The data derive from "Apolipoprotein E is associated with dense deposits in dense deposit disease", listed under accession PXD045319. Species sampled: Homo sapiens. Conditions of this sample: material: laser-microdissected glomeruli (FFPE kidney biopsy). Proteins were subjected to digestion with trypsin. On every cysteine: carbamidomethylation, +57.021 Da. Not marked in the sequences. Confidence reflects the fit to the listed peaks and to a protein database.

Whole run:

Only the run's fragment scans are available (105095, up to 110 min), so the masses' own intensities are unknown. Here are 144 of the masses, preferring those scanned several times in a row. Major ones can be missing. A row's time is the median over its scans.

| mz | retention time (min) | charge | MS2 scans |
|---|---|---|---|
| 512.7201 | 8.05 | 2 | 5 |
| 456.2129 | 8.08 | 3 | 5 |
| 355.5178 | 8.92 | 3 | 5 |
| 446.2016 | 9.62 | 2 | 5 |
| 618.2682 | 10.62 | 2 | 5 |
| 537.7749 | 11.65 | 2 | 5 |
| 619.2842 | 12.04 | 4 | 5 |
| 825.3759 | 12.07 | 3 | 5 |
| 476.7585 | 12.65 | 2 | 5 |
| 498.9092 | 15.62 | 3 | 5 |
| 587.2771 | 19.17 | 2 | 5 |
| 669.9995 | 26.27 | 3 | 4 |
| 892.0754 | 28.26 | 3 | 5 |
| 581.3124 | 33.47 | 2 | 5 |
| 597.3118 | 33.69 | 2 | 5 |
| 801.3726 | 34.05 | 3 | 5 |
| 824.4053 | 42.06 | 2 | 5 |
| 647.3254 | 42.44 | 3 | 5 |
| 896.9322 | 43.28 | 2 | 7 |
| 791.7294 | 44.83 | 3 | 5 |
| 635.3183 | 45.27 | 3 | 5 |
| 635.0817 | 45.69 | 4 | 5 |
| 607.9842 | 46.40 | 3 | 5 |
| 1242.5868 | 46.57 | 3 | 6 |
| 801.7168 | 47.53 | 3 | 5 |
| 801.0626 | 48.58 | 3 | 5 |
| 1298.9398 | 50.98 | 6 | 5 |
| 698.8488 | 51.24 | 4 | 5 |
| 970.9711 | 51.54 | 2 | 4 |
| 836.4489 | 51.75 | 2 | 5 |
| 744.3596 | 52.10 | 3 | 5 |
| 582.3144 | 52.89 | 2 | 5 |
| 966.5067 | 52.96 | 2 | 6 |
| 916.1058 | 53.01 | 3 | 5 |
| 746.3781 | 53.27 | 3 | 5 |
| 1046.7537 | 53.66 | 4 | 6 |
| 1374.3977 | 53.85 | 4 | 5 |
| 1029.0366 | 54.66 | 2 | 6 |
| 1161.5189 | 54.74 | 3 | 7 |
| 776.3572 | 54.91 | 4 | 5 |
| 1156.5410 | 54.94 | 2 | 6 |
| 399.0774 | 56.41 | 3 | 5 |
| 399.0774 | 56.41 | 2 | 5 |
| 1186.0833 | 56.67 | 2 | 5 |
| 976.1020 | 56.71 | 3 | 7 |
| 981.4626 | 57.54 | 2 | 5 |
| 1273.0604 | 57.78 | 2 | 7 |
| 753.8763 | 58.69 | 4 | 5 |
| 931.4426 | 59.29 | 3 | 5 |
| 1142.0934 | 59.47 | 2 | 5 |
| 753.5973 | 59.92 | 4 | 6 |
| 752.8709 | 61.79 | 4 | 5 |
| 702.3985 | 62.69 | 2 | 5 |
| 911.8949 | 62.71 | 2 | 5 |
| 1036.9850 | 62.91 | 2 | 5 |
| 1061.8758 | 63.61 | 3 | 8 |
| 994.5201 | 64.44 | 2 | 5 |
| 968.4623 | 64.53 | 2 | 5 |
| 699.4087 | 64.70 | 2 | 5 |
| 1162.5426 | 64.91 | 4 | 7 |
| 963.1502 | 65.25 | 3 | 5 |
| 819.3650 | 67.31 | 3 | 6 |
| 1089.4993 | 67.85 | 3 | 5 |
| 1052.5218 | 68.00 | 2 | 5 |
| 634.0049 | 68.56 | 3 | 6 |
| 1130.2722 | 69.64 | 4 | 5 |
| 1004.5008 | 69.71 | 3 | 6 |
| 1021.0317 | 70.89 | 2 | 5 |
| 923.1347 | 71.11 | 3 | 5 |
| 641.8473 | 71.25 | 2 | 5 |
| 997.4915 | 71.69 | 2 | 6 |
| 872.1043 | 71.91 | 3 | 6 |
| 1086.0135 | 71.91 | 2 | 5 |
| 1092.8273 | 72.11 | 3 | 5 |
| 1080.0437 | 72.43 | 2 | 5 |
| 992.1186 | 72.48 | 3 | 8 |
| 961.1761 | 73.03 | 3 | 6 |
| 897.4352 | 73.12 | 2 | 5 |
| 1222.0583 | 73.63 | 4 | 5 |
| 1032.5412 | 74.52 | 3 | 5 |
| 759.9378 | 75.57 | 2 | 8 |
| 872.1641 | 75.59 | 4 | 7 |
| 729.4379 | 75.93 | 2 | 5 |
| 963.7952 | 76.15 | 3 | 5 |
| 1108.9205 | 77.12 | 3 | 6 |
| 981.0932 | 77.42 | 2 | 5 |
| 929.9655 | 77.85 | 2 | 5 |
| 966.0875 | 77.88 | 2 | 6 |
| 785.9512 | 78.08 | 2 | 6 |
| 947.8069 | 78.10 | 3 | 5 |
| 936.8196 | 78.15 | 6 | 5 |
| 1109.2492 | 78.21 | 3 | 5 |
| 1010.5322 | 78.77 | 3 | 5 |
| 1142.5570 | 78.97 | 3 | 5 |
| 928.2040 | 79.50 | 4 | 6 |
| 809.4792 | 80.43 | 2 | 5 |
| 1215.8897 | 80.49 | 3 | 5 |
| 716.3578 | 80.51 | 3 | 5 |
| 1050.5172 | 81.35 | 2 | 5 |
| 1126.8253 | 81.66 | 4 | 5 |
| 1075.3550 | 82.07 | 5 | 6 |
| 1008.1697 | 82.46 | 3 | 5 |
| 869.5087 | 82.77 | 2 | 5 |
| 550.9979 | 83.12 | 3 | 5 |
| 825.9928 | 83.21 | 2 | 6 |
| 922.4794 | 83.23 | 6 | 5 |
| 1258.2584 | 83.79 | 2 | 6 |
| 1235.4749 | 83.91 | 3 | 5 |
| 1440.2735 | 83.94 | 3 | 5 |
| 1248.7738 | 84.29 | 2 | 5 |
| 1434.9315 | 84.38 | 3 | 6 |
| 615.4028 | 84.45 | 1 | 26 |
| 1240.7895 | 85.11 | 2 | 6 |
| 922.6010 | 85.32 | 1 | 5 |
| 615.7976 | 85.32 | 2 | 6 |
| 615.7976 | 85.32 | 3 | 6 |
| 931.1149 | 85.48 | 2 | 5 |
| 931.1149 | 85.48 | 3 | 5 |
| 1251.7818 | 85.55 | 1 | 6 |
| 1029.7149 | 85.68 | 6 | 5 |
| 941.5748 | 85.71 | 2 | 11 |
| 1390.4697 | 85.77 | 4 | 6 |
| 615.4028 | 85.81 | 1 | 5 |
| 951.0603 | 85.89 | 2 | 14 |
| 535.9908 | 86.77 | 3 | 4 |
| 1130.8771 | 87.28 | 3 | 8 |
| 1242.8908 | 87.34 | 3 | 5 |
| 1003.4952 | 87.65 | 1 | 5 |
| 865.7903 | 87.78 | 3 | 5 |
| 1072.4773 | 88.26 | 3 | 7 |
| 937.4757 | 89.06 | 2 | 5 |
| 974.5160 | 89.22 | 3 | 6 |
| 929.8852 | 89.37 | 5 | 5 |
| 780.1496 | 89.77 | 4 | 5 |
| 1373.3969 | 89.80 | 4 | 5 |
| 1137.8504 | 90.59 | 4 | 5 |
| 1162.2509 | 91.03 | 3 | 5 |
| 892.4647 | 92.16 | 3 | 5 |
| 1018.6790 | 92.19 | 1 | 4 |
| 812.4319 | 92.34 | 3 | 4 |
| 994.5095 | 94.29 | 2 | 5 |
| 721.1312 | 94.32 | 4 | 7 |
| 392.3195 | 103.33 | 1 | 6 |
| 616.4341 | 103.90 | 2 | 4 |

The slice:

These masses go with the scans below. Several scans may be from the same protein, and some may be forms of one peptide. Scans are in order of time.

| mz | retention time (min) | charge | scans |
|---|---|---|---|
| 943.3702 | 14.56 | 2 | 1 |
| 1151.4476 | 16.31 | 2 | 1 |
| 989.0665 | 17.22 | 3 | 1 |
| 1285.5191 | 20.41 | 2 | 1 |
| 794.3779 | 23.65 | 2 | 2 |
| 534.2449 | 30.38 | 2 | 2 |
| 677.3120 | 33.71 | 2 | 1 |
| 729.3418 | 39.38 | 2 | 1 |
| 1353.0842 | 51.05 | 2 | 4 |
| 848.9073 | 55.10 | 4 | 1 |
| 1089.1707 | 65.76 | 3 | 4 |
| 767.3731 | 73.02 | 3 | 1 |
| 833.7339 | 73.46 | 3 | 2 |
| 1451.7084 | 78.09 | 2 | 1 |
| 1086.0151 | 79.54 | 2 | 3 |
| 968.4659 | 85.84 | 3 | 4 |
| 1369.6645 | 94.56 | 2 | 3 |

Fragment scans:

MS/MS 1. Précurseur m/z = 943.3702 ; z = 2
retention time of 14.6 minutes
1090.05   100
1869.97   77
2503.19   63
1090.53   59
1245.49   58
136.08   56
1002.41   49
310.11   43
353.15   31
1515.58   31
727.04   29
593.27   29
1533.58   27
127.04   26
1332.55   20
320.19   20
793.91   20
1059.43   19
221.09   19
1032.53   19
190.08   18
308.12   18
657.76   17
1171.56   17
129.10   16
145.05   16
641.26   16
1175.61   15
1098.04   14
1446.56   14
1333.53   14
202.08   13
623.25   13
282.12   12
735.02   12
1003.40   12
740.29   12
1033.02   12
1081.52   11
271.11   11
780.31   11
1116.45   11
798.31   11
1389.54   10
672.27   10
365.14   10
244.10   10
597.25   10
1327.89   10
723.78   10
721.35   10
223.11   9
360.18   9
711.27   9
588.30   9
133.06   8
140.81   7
Sequences that fit:
- GGSGGSHGGGSGFGGESGGSYGGG (0.99)
Source protein: Keratin, type I cytoskeletal 9 (KRT9, P35527) (or a close relative), a common contaminant
Interpreted peaks: y2 +GG = 133.06; y3 +G = 190.08; y4 +Y = 353.15; y8 = 641.26; b3 +GGS = 202.08; b10 = 711.27; b11 +S = 798.31; b13 +GF = 1002.41; b14 +G = 1059.43; b15 +G = 1116.45; b16 +E = 1245.49; b16 2+ = 623.25; b18 +SG = 1389.54; b19 +G = 1446.56; b19 2+ = 723.78; b20 +S = 1533.58; b11-H2O = 780.31; b17-H2O 2+ = 657.76; b20-H2O = 1515.58; int(GSY) = 308.12; int(GGSY) = 365.14; immonium Y = 136.08

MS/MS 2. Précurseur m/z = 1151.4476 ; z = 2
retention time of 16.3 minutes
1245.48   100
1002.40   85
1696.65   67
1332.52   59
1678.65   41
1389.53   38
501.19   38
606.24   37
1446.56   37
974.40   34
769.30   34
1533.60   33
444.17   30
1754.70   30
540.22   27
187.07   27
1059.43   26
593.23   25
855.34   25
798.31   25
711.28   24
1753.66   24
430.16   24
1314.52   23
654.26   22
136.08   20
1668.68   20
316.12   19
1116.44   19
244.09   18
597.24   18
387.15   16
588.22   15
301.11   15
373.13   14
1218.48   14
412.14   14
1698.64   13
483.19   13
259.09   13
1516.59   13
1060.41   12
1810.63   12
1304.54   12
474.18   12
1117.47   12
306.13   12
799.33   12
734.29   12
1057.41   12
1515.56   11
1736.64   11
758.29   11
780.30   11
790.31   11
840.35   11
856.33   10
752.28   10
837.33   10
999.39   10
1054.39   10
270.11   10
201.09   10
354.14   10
Relative to scan 1, the neutral mass is about 416.15 Da heavier. The peaks in common include that scan's b11, b13, b14, b15, b16, b18, b19 and b20. Shifted by that mass: that scan's y3 to 606.24 (y7 here), y4 to 769.30 (y8 here), y8 to 1057.41 (y12 here).
Sequences that fit:
- GGSGGSHGGGSGFGGESGGSYGGGEEAS (0.99)
Source protein: Keratin, type I cytoskeletal 9 (KRT9, P35527) (or a close relative), a common contaminant
Interpreted peaks: y3 +EAS = 306.13; y7 = 606.24; y8 +Y = 769.30; y9 +S = 856.33; y12 +SGG = 1057.41; b7 = 540.22; b8 +G = 597.24; b9 +G = 654.26; b10 +G = 711.28; b11 +S = 798.31; b12 +G = 855.34; b13 +F = 1002.40; b14 +G = 1059.43; b15 +G = 1116.44; b16 +E = 1245.48; b17 +S = 1332.52; b18 +G = 1389.53; b19 +G = 1446.56; b20 +S = 1533.60; b21 +Y = 1696.65; b22 +G = 1753.66; y5-H2O = 474.18; y7-H2O = 588.22; b11-H2O = 780.30; b12-H2O = 837.33; b17-H2O = 1314.52; b20-H2O = 1515.56; b20-H2O 2+ = 758.29; b21-H2O = 1678.65; b26-H2O 2+ = 1054.39; int(GE) = 187.07; int(EA) = 201.09; int(GGE) = 244.09; int(EE) = 259.09; int(GGGE) = 301.11; int(GEE) = 316.12; int(GGEE) = 373.13; int(GEEA) = 387.15; immonium Y = 136.08

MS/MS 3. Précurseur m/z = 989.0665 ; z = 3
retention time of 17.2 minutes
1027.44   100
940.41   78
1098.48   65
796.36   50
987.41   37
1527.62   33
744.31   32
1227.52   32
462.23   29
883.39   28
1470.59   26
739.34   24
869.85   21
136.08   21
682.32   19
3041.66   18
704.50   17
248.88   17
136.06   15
Sequences that fit:
- GSHGGGSGFGGESGGSYGGGEEASGSGGGYGGGSGK (0.90)
Source protein: Keratin, type I cytoskeletal 9 (KRT9, P35527) (or a close relative), a common contaminant
Interpreted peaks: y6 = 462.23; y8 +GY = 682.32; y9 +G = 739.34; y10 +G = 796.36; y11 +S = 883.39; y12 +G = 940.41; y13 +S = 1027.44; y14 +A = 1098.48; y15 +E = 1227.52; y18 +GGE = 1470.59; y19 +G = 1527.62; b9 = 744.31; b12 +GGE = 987.41; b21 2+ = 869.85; immonium Y = 136.08

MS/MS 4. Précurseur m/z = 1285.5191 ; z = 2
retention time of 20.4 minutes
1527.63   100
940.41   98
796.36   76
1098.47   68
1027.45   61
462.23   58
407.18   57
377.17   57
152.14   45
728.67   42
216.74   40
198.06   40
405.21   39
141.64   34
Compared with scan 3, this peptide measures about 395.15 Da lighter. The peaks in common include that scan's y6, y10, y12, y13, y14 and y19.
Sequences that fit:
- GSGFGGESGGSYGGGEEASGSGGGYGGGSGK (0.60)
Source protein: Keratin, type I cytoskeletal 9 (KRT9, P35527) (or a close relative), a common contaminant, if the peptide is right
Interpreted peaks: y5 = 405.21; y6 +G = 462.23; y10 = 796.36; y12 +GS = 940.41; y13 +S = 1027.45; y14 +A = 1098.47; y19 = 1527.63

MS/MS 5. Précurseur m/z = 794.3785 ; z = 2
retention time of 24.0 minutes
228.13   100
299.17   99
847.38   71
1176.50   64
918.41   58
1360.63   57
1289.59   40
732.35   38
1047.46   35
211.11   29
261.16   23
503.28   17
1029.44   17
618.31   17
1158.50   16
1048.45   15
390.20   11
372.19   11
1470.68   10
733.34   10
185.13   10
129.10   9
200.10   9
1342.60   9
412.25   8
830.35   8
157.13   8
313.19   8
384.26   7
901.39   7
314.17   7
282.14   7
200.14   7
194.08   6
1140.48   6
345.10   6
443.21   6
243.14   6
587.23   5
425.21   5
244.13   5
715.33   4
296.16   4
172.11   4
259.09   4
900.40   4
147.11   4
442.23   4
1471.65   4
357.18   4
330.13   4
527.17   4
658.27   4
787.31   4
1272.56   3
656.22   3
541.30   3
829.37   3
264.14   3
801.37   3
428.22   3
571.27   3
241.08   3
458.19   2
Sequences that fit:
- VQALEEAN(+0.98)NDLENK (0.55)
- VQALEEANN(+0.98)DLENK (0.45)
Source protein: Keratin, type I cytoskeletal 9 (KRT9, P35527) (or a close relative), a common contaminant
Interpreted peaks for the leading candidate: y1 +K = 147.11; y2 +N = 261.16; y3 +E = 390.20; y4 +L = 503.28; y5 +D = 618.31; y6 +N = 732.35; y7 +N(+0.98) = 847.38; y8 +A = 918.41; y9 +E = 1047.46; y10 +E = 1176.50; y11 +L = 1289.59; y12 +A = 1360.63; b2 +VQ = 228.13; b3 +A = 299.17; b4 +L = 412.25; b5 +E = 541.30; y1-H2O = 129.10; y2-NH3 = 244.13; y3-H2O = 372.19; y6-NH3 = 715.33; y7-H2O = 829.37; y7-NH3 = 830.35; y8-H2O = 900.40; y8-NH3 = 901.39; y9-H2O = 1029.44; y10-H2O = 1158.50; y11-NH3 = 1272.56; y12-H2O = 1342.60; y13-H2O = 1470.68; y13-NH3 = 1471.65; b2-NH3 = 211.11; b3-NH3 = 282.14; a2 = 200.14; a4 = 384.26; int(AL-CO) = 157.13; int(QA-CO) = 172.11; int(AL) = 185.13; int(QA) = 200.10; int(EE-H2O) = 241.08; int(LE) = 243.14; int(EE) = 259.09; int(ALE-H2O) = 296.16; int(QAL) = 313.19; int(ALE) = 314.17; int(EEA) = 330.13; int(N(+0.98)ND) = 345.10; int(LEN) = 357.18; int(QALE) = 442.23; int(ALEE) = 443.21; int(N(+0.98)NDL) = 458.19

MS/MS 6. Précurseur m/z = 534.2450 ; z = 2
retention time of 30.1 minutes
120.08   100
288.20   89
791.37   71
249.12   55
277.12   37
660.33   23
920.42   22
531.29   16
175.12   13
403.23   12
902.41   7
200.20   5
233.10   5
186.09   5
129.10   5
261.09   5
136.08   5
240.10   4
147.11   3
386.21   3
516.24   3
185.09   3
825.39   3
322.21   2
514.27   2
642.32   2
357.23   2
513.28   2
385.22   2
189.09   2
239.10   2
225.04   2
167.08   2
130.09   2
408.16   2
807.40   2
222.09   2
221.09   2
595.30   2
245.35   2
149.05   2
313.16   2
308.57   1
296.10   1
Sequences that fit:
- FEMEQN(+0.98)LR (0.99)
Source protein: Keratin, type I cytoskeletal 9 (KRT9, P35527) (or a close relative), a common contaminant
Interpreted peaks: y1 +R = 175.12; y2 +L = 288.20; y3 +N(+0.98) = 403.23; y4 +Q = 531.29; y5 +E = 660.33; y6 +M = 791.37; y7 +E = 920.42; b2 +FE = 277.12; b3 +M = 408.16; y3-H2O = 385.22; y3-NH3 = 386.21; y4-H2O = 513.28; y4-NH3 = 514.27; y5-H2O = 642.32; y7-H2O = 902.41; a2 = 249.12; int(EM-CO) = 233.10; int(EM) = 261.09; immonium F = 120.08

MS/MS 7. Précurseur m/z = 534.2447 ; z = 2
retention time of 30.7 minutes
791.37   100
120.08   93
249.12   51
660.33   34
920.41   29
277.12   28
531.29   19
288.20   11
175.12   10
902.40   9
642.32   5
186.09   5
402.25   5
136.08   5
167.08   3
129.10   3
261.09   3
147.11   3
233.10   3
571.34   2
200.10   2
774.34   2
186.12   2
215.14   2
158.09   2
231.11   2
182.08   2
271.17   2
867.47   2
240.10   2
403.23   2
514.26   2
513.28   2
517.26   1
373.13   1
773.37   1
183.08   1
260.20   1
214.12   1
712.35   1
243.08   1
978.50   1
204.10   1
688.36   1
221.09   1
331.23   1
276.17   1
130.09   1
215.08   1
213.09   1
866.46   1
The same precursor as scan 6. A modification may sit on another residue here, which would move the fragments between the two sites. Shared peaks include scan 6's b2, y1, y2, y4, y5, y6 and y7.
Sequences that fit:
- FEMEQ(+0.98)NLR (0.80)
- FEMEQN(+0.98)LR (0.20)
Source protein: Keratin, type I cytoskeletal 9 (KRT9, P35527) (or a close relative), a common contaminant
Interpreted peaks for the leading candidate: y1 +R = 175.12; y2 +L = 288.20; y3 +N = 402.25; y4 +Q(+0.98) = 531.29; y5 +E = 660.33; y6 +M = 791.37; y7 +E = 920.41; b2 +FE = 277.12; y1-NH3 = 158.09; y2-NH3 = 271.17; y4-NH3 = 514.26; y5-H2O = 642.32; y6-H2O = 773.37; y6-NH3 = 774.34; y7-H2O = 902.40; a2 = 249.12; int(EM-CO) = 233.10; int(EM-H2O) = 243.08; int(EM) = 261.09; int(EQ(+0.98)N) = 373.13; immonium F = 120.08

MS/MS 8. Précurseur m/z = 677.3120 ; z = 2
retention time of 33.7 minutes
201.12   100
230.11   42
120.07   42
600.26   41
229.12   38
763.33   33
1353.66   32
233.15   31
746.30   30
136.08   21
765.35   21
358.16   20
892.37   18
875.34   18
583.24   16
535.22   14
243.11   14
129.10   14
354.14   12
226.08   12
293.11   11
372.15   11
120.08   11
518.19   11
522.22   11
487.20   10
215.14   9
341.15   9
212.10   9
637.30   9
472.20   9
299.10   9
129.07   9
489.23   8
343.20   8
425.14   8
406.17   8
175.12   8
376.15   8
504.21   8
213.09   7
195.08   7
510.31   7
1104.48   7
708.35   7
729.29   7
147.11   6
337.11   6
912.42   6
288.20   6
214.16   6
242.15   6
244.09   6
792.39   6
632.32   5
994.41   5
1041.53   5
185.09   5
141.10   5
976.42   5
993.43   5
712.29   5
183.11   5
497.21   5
Sequences that fit:
- DIENQYETQIT (0.99)
Source protein: Keratin, type I cytoskeletal 9 (KRT9, P35527) (or a close relative), a common contaminant
Interpreted peaks: y1 +T = 120.07; y2 +I = 233.15; b2 +DI = 229.12; b3 +E = 358.16; b4 +N = 472.20; b5 +Q = 600.26; b6 +Y = 763.33; b7 +E = 892.37; b8 +T = 993.43; y2-H2O = 215.14; y3-H2O = 343.20; b5-NH3 = 583.24; b6-NH3 = 746.30; b7-NH3 = 875.34; a2 = 201.12; int(TQ-H2O) = 212.10; int(QI-CO) = 214.16; int(EN-H2O) = 226.08; int(TQ) = 230.11; int(QI) = 242.15; int(NQ) = 243.11; int(EN) = 244.09; int(YE) = 293.11; int(ENQ-H2O) = 354.14; int(ENQ) = 372.15; int(NQY) = 406.17; int(ENQY) = 535.22; immonium Y = 136.08

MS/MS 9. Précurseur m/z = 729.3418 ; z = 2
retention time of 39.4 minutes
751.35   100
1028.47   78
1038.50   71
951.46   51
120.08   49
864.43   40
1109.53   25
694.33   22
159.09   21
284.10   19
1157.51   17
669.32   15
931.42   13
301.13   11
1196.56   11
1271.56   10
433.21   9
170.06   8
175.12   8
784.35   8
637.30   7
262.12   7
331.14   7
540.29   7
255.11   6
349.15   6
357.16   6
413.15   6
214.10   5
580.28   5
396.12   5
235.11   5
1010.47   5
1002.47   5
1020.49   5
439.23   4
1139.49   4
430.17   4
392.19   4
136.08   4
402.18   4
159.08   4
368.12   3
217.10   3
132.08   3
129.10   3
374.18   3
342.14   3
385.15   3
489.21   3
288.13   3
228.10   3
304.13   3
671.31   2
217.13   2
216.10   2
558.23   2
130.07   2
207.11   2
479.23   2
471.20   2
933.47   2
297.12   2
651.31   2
Sequences that fit:
- GGFSASSLGGGFGGGSR (0.99)
Source protein: Keratin, type I cytoskeletal 9 (KRT9, P35527) (or a close relative), a common contaminant
Interpreted peaks: y1 +R = 175.12; y5 = 433.21; y6 +F = 580.28; y7 +G = 637.30; y8 +G = 694.33; y9 +G = 751.35; y10 +L = 864.43; y11 +S = 951.46; y12 +S = 1038.50; y13 +A = 1109.53; y14 +S = 1196.56; b3 +GGF = 262.12; b4 +S = 349.15; y12-H2O = 1020.49; b4-H2O = 331.14; b5-H2O = 402.18; b6-H2O = 489.21; int(SA) = 159.08; int(FS-CO) = 207.11; int(FS-H2O) = 217.10; int(FS) = 235.11; immonium F = 120.08

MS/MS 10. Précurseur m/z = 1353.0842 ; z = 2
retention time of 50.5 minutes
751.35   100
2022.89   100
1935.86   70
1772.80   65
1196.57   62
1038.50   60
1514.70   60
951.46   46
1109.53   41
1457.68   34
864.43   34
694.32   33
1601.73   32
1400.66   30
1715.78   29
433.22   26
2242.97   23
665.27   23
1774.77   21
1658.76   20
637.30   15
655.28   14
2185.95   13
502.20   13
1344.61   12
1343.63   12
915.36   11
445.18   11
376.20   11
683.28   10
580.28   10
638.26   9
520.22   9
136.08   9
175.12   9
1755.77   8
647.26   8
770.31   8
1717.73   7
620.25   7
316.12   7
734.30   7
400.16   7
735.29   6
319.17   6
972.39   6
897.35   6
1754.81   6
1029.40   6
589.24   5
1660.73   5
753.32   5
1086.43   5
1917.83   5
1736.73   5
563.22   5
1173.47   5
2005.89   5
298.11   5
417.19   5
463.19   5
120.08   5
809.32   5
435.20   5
Compared with scan 9, the neutral mass is about 1247.48 Da heavier. The peaks in common include scan 9's y7, y8, y9, y10, y11, y12, y13 and y14.
Sequences that fit:
- GGGGSFGYSYGGGSGGGFSASSLGGGFGGGSR (0.99)
Source protein: Keratin, type I cytoskeletal 9 (KRT9, P35527) (or a close relative), a common contaminant
Interpreted peaks: y1 +R = 175.12; y3 +GS = 319.17; y4 +G = 376.20; y5 +G = 433.22; y6 +F = 580.28; y7 +G = 637.30; y8 +G = 694.32; y9 +G = 751.35; y10 +L = 864.43; y11 +S = 951.46; y12 +S = 1038.50; y13 +A = 1109.53; y14 +S = 1196.57; y15 +F = 1343.63; y16 +G = 1400.66; y17 +G = 1457.68; y18 +G = 1514.70; y19 +S = 1601.73; y20 +G = 1658.76; y21 +G = 1715.78; y22 +G = 1772.80; y23 +Y = 1935.86; y24 +S = 2022.89; y25 +Y = 2185.95; y26 +G = 2242.97; b5 = 316.12; b6 +F = 463.19; b7 +G = 520.22; b8 +Y = 683.28; b9 +S = 770.31; y22-NH3 = 1755.77; y23-H2O = 1917.83; b5-H2O = 298.11; b6-H2O = 445.18; b7-H2O = 502.20; b8-H2O = 665.27; b10-H2O = 915.36; b11-H2O = 972.39; b12-H2O = 1029.40; b13-H2O = 1086.43; b14-H2O = 1173.47; a6 = 435.20; a8 = 655.28; immonium F = 120.08; immonium Y = 136.08

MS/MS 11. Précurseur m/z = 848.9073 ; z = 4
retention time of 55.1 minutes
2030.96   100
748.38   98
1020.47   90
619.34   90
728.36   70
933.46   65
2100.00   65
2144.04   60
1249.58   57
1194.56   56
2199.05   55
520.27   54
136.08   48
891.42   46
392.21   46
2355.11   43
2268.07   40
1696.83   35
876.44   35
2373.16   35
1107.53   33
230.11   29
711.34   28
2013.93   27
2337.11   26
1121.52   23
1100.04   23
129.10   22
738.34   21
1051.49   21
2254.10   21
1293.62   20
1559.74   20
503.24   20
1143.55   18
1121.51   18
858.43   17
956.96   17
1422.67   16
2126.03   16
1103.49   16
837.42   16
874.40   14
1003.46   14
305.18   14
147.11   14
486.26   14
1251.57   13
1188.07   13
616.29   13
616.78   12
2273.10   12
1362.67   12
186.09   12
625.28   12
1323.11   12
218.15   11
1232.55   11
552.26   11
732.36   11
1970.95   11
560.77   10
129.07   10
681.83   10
Sequences that fit:
- KDIENQYETQITQIEHEVSSSGQEVQSSAK (0.99)
Source protein: Keratin, type I cytoskeletal 9 (KRT9, P35527) (or a close relative), a common contaminant
Interpreted peaks: y1 +K = 147.11; y2 +A = 218.15; y3 +S = 305.18; y4 +S = 392.21; y5 +Q = 520.27; y6 +V = 619.34; y7 +E = 748.38; y8 +Q = 876.44; y9 +G = 933.46; y11 +SS = 1107.53; y12 +S = 1194.56; y13 +V = 1293.62; y14 +E = 1422.67; y15 +H = 1559.74; y19 = 2030.96; y20 +I = 2144.04; b4 = 486.26; b6 +NQ = 728.36; b7 +Y = 891.42; b8 +E = 1020.47; b9 +T = 1121.51; b10 +Q = 1249.58; b10 2+ = 625.28; b11 +I = 1362.67; b11 2+ = 681.83; b12 2+ +T = 732.36; b16 = 1970.95; b17 +E = 2100.00; b18 +V = 2199.05; b18 2+ = 1100.04; b19 2+ +S = 1143.55; b23 2+ = 1323.11; y1-H2O = 129.10; y5-NH3 = 503.24; y8-H2O = 858.43; y10-NH3 = 1003.46; y18-NH3 2+ = 956.96; y19-NH3 = 2013.93; y20-H2O = 2126.03; y21-H2O = 2254.10; b6-NH3 = 711.34; b7-NH3 = 874.40; b9-H2O = 1103.49; b9-H2O 2+ = 552.26; b10-NH3 = 1232.55; b10-H2O 2+ = 616.29; b10-NH3 2+ = 616.78; b19-H2O = 2268.07; b20-H2O = 2355.11; int(GQ) = 186.09; int(TQ) = 230.11; immonium Y = 136.08

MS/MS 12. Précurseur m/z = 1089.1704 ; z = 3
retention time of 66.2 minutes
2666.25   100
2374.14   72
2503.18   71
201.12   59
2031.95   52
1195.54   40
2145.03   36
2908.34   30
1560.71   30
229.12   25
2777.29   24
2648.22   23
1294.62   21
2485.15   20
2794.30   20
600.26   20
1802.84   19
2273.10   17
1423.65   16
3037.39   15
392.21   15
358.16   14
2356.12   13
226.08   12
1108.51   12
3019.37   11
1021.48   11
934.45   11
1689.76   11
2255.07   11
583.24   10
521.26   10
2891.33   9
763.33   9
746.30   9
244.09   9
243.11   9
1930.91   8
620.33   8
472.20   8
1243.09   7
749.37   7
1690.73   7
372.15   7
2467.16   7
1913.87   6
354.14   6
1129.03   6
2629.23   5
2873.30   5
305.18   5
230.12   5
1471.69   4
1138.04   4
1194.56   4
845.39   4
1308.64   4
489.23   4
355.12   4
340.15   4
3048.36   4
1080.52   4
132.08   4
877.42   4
Compared with scan 8, the neutral mass is about 1911.88 Da heavier. The peaks in common include that scan's b2, b3, b5 and b6. Shifted by that mass: scan 8's y1 to 2031.95 (y19 here), y2 to 2145.03 (y20 here).
Sequences that fit:
- DIENQYETQITQIEHEVSSSGQEVQ(+0.98)SSAK (0.98)
Source protein: Keratin, type I cytoskeletal 9 (KRT9, P35527) (or a close relative), a common contaminant
Interpreted peaks: y3 +SAK = 305.18; y4 +S = 392.21; y5 +Q(+0.98) = 521.26; y6 +V = 620.33; y7 +E = 749.37; y8 +Q = 877.42; y9 +G = 934.45; y10 +S = 1021.48; y11 +S = 1108.51; y12 +S = 1195.54; y13 +V = 1294.62; y14 +E = 1423.65; y15 +H = 1560.71; y16 +E = 1689.76; y16 2+ = 845.39; y17 +I = 1802.84; y18 +Q = 1930.91; y19 +T = 2031.95; y20 +I = 2145.03; y21 +Q = 2273.10; y22 +T = 2374.14; y23 +E = 2503.18; y24 +Y = 2666.25; y25 +Q = 2794.30; y26 +N = 2908.34; y27 +E = 3037.39; b2 +DI = 229.12; b3 +E = 358.16; b5 +NQ = 600.26; b6 +Y = 763.33; b27 = 3048.36; y18-NH3 = 1913.87; y21-H2O = 2255.07; y22-H2O = 2356.12; y23-H2O = 2485.15; y23-H2O 2+ = 1243.09; y24-H2O = 2648.22; y25-NH3 = 2777.29; y26-NH3 = 2891.33; y27-H2O = 3019.37; b3-H2O = 340.15; b5-NH3 = 583.24; b6-NH3 = 746.30; a2 = 201.12; int(EN-H2O) = 226.08; int(TQ) = 230.12; int(NQ) = 243.11; int(EN) = 244.09; int(ENQ-H2O) = 354.14; int(ENQ) = 372.15

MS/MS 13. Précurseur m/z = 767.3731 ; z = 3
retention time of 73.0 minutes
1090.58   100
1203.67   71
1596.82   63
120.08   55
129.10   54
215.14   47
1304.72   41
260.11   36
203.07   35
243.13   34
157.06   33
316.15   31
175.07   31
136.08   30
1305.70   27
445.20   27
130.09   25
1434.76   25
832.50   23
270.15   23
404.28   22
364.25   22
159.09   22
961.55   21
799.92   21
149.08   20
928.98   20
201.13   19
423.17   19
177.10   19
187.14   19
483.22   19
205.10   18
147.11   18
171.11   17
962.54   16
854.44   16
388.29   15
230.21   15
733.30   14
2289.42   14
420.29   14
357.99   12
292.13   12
Sequences that fit:
- SDLEMQYETLQ(+0.98)EELMALKK (0.98)
Source protein: Keratin, type I cytoskeletal 9 (KRT9, P35527) (or a close relative), a common contaminant
Interpreted peaks: y1 +K = 147.11; y3 +LK = 388.29; y7 = 832.50; y8 +E = 961.55; y9 +Q(+0.98) = 1090.58; y10 +L = 1203.67; y11 +T = 1304.72; y13 +YE = 1596.82; b2 +SD = 203.07; b3 +L = 316.15; b4 +E = 445.20; y1-H2O = 129.10; y1-NH3 = 130.09; y14-NH3 2+ = 854.44; a2 = 175.07; int(TL-CO) = 187.14; int(TL) = 215.14; int(LE) = 243.13; int(MQ) = 260.11; int(QY) = 292.13; immonium Y = 136.08

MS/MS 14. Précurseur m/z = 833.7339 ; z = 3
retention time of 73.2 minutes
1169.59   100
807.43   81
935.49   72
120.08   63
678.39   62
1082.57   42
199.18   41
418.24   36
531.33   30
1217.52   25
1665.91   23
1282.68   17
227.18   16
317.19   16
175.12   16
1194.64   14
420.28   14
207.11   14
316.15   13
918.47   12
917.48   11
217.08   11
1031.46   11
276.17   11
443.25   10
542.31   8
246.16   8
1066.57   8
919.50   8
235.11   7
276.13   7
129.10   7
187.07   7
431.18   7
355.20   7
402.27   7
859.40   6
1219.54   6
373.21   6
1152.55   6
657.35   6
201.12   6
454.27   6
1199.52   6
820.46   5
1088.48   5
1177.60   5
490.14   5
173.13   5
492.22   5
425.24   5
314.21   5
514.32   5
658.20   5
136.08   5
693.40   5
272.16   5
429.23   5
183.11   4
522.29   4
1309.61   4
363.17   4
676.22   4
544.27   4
Sequences that fit:
- LISEVDSDGDGEISFQEFLT(+27.99)AAK (0.85)
Source protein: Calmodulin-like protein 5 (CALML5, Q9NZT1), a common contaminant
Interpreted peaks: y6 = 678.39; y7 +E = 807.43; y8 +Q = 935.49; y9 +F = 1082.57; y10 +S = 1169.59; y11 +I = 1282.68; b2 +LI = 227.18; b3 +S = 314.21; b4 +E = 443.25; b5 +V = 542.31; b6 +D = 657.35; b8 +SD = 859.40; b10 +GD = 1031.46; b11 +G = 1088.48; b12 +E = 1217.52; y1-H2O = 129.10; y2-NH3 = 201.12; y3-NH3 = 272.16; y8-H2O = 917.48; y8-NH3 = 918.47; y10-NH3 = 1152.55; b4-H2O = 425.24; b12-H2O = 1199.52; a2 = 199.18; a5 = 514.32; int(GE) = 187.07; int(SF-CO) = 207.11; int(SE) = 217.08; int(SF) = 235.11; int(SEV) = 316.15; int(SFQ) = 363.17; int(ISEV) = 429.23; int(SEVD) = 431.18; immonium F = 120.08

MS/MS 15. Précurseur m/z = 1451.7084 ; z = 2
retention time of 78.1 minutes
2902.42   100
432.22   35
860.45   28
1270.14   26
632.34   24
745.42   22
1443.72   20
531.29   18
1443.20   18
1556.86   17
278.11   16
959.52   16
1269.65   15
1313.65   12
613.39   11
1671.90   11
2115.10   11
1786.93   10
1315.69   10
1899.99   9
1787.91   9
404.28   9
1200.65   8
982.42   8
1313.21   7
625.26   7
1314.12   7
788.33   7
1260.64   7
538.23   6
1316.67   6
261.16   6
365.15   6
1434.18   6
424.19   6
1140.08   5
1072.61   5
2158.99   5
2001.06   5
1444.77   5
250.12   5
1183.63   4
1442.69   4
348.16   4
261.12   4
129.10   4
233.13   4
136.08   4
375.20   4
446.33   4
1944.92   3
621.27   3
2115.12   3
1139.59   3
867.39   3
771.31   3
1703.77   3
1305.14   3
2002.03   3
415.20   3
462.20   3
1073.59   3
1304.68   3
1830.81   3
Sequences that fit:
- NYSPYYNTIDDLKDQIVDLTVGNNK (0.99)
Source protein: Keratin, type I cytoskeletal 9 (KRT9, P35527) (or a close relative), a common contaminant
Interpreted peaks: y2 +NK = 261.16; y3 +N = 375.20; y4 +G = 432.22; y5 +V = 531.29; y6 +T = 632.34; y7 +L = 745.42; y8 +D = 860.45; y9 +V = 959.52; y10 +I = 1072.61; y11 +Q = 1200.65; y12 +D = 1315.69; y14 +LK = 1556.86; y15 +D = 1671.90; y16 +D = 1786.93; y17 +I = 1899.99; y18 +T = 2001.06; y19 +N = 2115.10; y20 2+ +Y = 1139.59; y22 2+ +PY = 1269.65; b2 +NY = 278.11; b3 +S = 365.15; b4 +P = 462.20; b5 +Y = 625.26; b6 +Y = 788.33; b15 = 1830.81; y1-H2O = 129.10; y4-NH3 = 415.20; y11-NH3 = 1183.63; y22-H2O 2+ = 1260.64; b6-NH3 = 771.31; a2 = 250.12; p-H2O 2+ = 1442.69; p-NH3 2+ = 1443.20; p = 2902.42; int(PY-CO) = 233.13; int(PY) = 261.12; int(YSP) = 348.16; int(PYY) = 424.19; int(PYYN) = 538.23; immonium Y = 136.08; y22 2+ M+1 = 1270.14

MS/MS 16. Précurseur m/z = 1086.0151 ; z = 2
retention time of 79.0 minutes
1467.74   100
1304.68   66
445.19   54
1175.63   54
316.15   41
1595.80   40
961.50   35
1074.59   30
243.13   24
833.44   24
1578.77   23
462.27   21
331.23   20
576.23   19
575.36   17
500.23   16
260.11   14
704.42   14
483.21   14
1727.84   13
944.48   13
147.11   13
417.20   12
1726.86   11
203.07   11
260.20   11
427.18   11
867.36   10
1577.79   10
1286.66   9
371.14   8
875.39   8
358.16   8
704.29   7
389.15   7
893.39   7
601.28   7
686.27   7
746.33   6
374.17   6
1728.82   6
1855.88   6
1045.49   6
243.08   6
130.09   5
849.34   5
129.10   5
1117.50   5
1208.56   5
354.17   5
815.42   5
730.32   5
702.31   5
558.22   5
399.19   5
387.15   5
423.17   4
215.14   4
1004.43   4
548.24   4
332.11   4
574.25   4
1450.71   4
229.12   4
Relative to scan 13, the neutral mass is about 129.08 Da lighter. Shared peaks include that scan's b2, b3, b4 and y1. Moved by the same mass: that scan's y9 to 961.50 (y8 here), y10 to 1074.59 (y9 here), y11 to 1175.63 (y10 here), y13 to 1467.74 (y12 here).
Sequences that fit:
- SDLEMQYETLQEELMALK (0.99)
Source protein: Keratin, type I cytoskeletal 9 (KRT9, P35527) (or a close relative), a common contaminant
Interpreted peaks: y1 +K = 147.11; y2 +L = 260.20; y3 +A = 331.23; y4 +M = 462.27; y5 +L = 575.36; y7 +EE = 833.44; y8 +Q = 961.50; y9 +L = 1074.59; y10 +T = 1175.63; y11 +E = 1304.68; y12 +Y = 1467.74; y13 +Q = 1595.80; y15 +EM = 1855.88; b2 +SD = 203.07; b3 +L = 316.15; b4 +E = 445.19; b5 +M = 576.23; b6 +Q = 704.29; b7 +Y = 867.36; y1-H2O = 129.10; y1-NH3 = 130.09; y8-NH3 = 944.48; y11-H2O = 1286.66; y12-NH3 = 1450.71; y13-H2O = 1577.79; y13-NH3 = 1578.77; b4-H2O = 427.18; b5-H2O = 558.22; b7-H2O = 849.34; a4 = 417.20; a5 = 548.24; int(TL) = 215.14; int(DL) = 229.12; int(LE) = 243.13; int(MQ) = 260.11; int(DLE) = 358.16; int(EMQ-H2O) = 371.14; int(LEM) = 374.17; int(QEE) = 387.15; int(EMQ) = 389.15; int(MQY) = 423.17; int(LQEE) = 500.23

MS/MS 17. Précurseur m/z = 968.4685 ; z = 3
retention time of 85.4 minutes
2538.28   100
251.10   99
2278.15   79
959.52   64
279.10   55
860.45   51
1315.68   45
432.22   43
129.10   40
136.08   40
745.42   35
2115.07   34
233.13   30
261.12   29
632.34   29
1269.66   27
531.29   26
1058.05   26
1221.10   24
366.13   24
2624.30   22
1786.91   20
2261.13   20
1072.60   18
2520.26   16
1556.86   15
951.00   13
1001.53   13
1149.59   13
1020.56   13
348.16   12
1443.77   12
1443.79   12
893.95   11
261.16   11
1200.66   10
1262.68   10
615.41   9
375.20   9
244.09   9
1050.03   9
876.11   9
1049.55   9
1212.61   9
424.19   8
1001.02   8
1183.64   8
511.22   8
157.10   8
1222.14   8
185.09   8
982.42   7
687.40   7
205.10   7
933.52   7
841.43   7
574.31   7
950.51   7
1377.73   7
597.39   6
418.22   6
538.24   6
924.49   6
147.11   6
Compared with scan 15, this peptide measures about 0.98 Da heavier. Recurring here: that scan's y9, y10, y11, y12, y14, y16, y19 and y22 2+. Shifted by that mass: that scan's b2 to 279.10, b3 to 366.13.
Sequences that fit:
- N(+0.98)YSPYYNTIDDLKDQIVDLTVGNNK (0.90)
Source protein: Keratin, type I cytoskeletal 9 (KRT9, P35527) (or a close relative), a common contaminant
Interpreted peaks: y1 +K = 147.11; y2 +N = 261.16; y3 +N = 375.20; y4 +G = 432.22; y5 +V = 531.29; y6 +T = 632.34; y7 +L = 745.42; y8 +D = 860.45; y9 +V = 959.52; y10 +I = 1072.60; y11 +Q = 1200.66; y12 +D = 1315.68; y13 +K = 1443.79; y14 +L = 1556.86; y16 +DD = 1786.91; y16 2+ = 893.95; y17 2+ +I = 950.51; y18 2+ +T = 1001.02; y19 +N = 2115.07; y19 2+ = 1058.05; y20 +Y = 2278.15; y21 2+ +Y = 1221.10; y22 +P = 2538.28; y22 2+ = 1269.66; b2 +N(+0.98)Y = 279.10; b3 +S = 366.13; y1-H2O = 129.10; y11-NH3 = 1183.64; y19-NH3 2+ = 1049.55; y20-NH3 = 2261.13; y21-NH3 2+ = 1212.61; y22-H2O = 2520.26; a2 = 251.10; int(VG) = 157.10; int(SP) = 185.09; int(PY-CO) = 233.13; int(DQ) = 244.09; int(PY) = 261.12; int(YSP) = 348.16; int(PYY) = 424.19; int(YSPY) = 511.22; immonium Y = 136.08

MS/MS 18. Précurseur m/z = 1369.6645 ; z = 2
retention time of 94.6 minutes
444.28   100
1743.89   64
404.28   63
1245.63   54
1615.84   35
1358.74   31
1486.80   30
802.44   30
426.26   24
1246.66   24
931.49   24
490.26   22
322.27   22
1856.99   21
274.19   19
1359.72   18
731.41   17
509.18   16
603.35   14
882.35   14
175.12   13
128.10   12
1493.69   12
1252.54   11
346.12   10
Sequences that fit:
- YCGQLQ(+0.98)MIQEQISNLEAQITDVR (0.90)
Source protein: Keratin, type I cytoskeletal 9 (KRT9, P35527) (or a close relative), a common contaminant
Interpreted peaks: y1 +R = 175.12; y2 +V = 274.19; y4 +TD = 490.26; y5 +I = 603.35; y6 +Q = 731.41; y7 +A = 802.44; y8 +E = 931.49; y11 +SNL = 1245.63; y12 +I = 1358.74; y13 +Q = 1486.80; y14 +E = 1615.84; y15 +Q = 1743.89; y16 +I = 1856.99; b4 = 509.18; b7 +LQ(+0.98)M = 882.35; b10 +IQE = 1252.54; b12 +QI = 1493.69

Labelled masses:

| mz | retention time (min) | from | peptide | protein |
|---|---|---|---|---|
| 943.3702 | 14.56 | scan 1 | GGSGGSHGGGSGFGGESGGSYGGG | KRT9 (or a close relative), a contaminant |
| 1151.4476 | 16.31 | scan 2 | GGSGGSHGGGSGFGGESGGSYGGGEEAS | KRT9 (or a close relative), a contaminant |
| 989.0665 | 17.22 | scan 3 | GSHGGGSGFGGESGGSYGGGEEASGSGGGYGGGSGK | KRT9 (or a close relative), a contaminant |
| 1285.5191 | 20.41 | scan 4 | GSGFGGESGGSYGGGEEASGSGGGYGGGSGK (uncertain) | KRT9 (or a close relative), a contaminant, if the peptide is right |
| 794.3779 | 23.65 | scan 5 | VQALEEAN(+0.98)NDLENK (site uncertain) | KRT9 (or a close relative), a contaminant |
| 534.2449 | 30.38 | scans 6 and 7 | FEMEQN(+0.98)LR | KRT9 (or a close relative), a contaminant |
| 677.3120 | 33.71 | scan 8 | DIENQYETQIT | KRT9 (or a close relative), a contaminant |
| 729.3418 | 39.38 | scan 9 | GGFSASSLGGGFGGGSR | KRT9 (or a close relative), a contaminant |
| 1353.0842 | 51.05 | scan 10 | GGGGSFGYSYGGGSGGGFSASSLGGGFGGGSR | KRT9 (or a close relative), a contaminant |
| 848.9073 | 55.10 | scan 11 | KDIENQYETQITQIEHEVSSSGQEVQSSAK | KRT9 (or a close relative), a contaminant |
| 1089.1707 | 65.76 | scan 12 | DIENQYETQITQIEHEVSSSGQEVQ(+0.98)SSAK | KRT9 (or a close relative), a contaminant |
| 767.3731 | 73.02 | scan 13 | SDLEMQYETLQ(+0.98)EELMALKK | KRT9 (or a close relative), a contaminant |
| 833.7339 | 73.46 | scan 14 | LISEVDSDGDGEISFQEFLT(+27.99)AAK | CALML5, a contaminant |
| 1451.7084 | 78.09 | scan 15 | NYSPYYNTIDDLKDQIVDLTVGNNK | KRT9 (or a close relative), a contaminant |
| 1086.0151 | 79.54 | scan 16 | SDLEMQYETLQEELMALK | KRT9 (or a close relative), a contaminant |
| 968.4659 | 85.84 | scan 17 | N(+0.98)YSPYYNTIDDLKDQIVDLTVGNNK | KRT9 (or a close relative), a contaminant |
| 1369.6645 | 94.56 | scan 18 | YCGQLQ(+0.98)MIQEQISNLEAQITDVR | KRT9 (or a close relative), a contaminant |

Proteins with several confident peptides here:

- Scans 1, 2, 3, 5, 6, 7, 8, 9, 10, 11, 12, 13, 15, 16, 17 and 18: 14 peptides of Keratin, type I cytoskeletal 9 (KRT9, P35527), a common contaminant. These scans cover residues 64-95, 171-184, 200-224, 243-250, 272-290, 339-368, 405-427 and 580-619 of its 623 residues. Scan 4 may belong here too.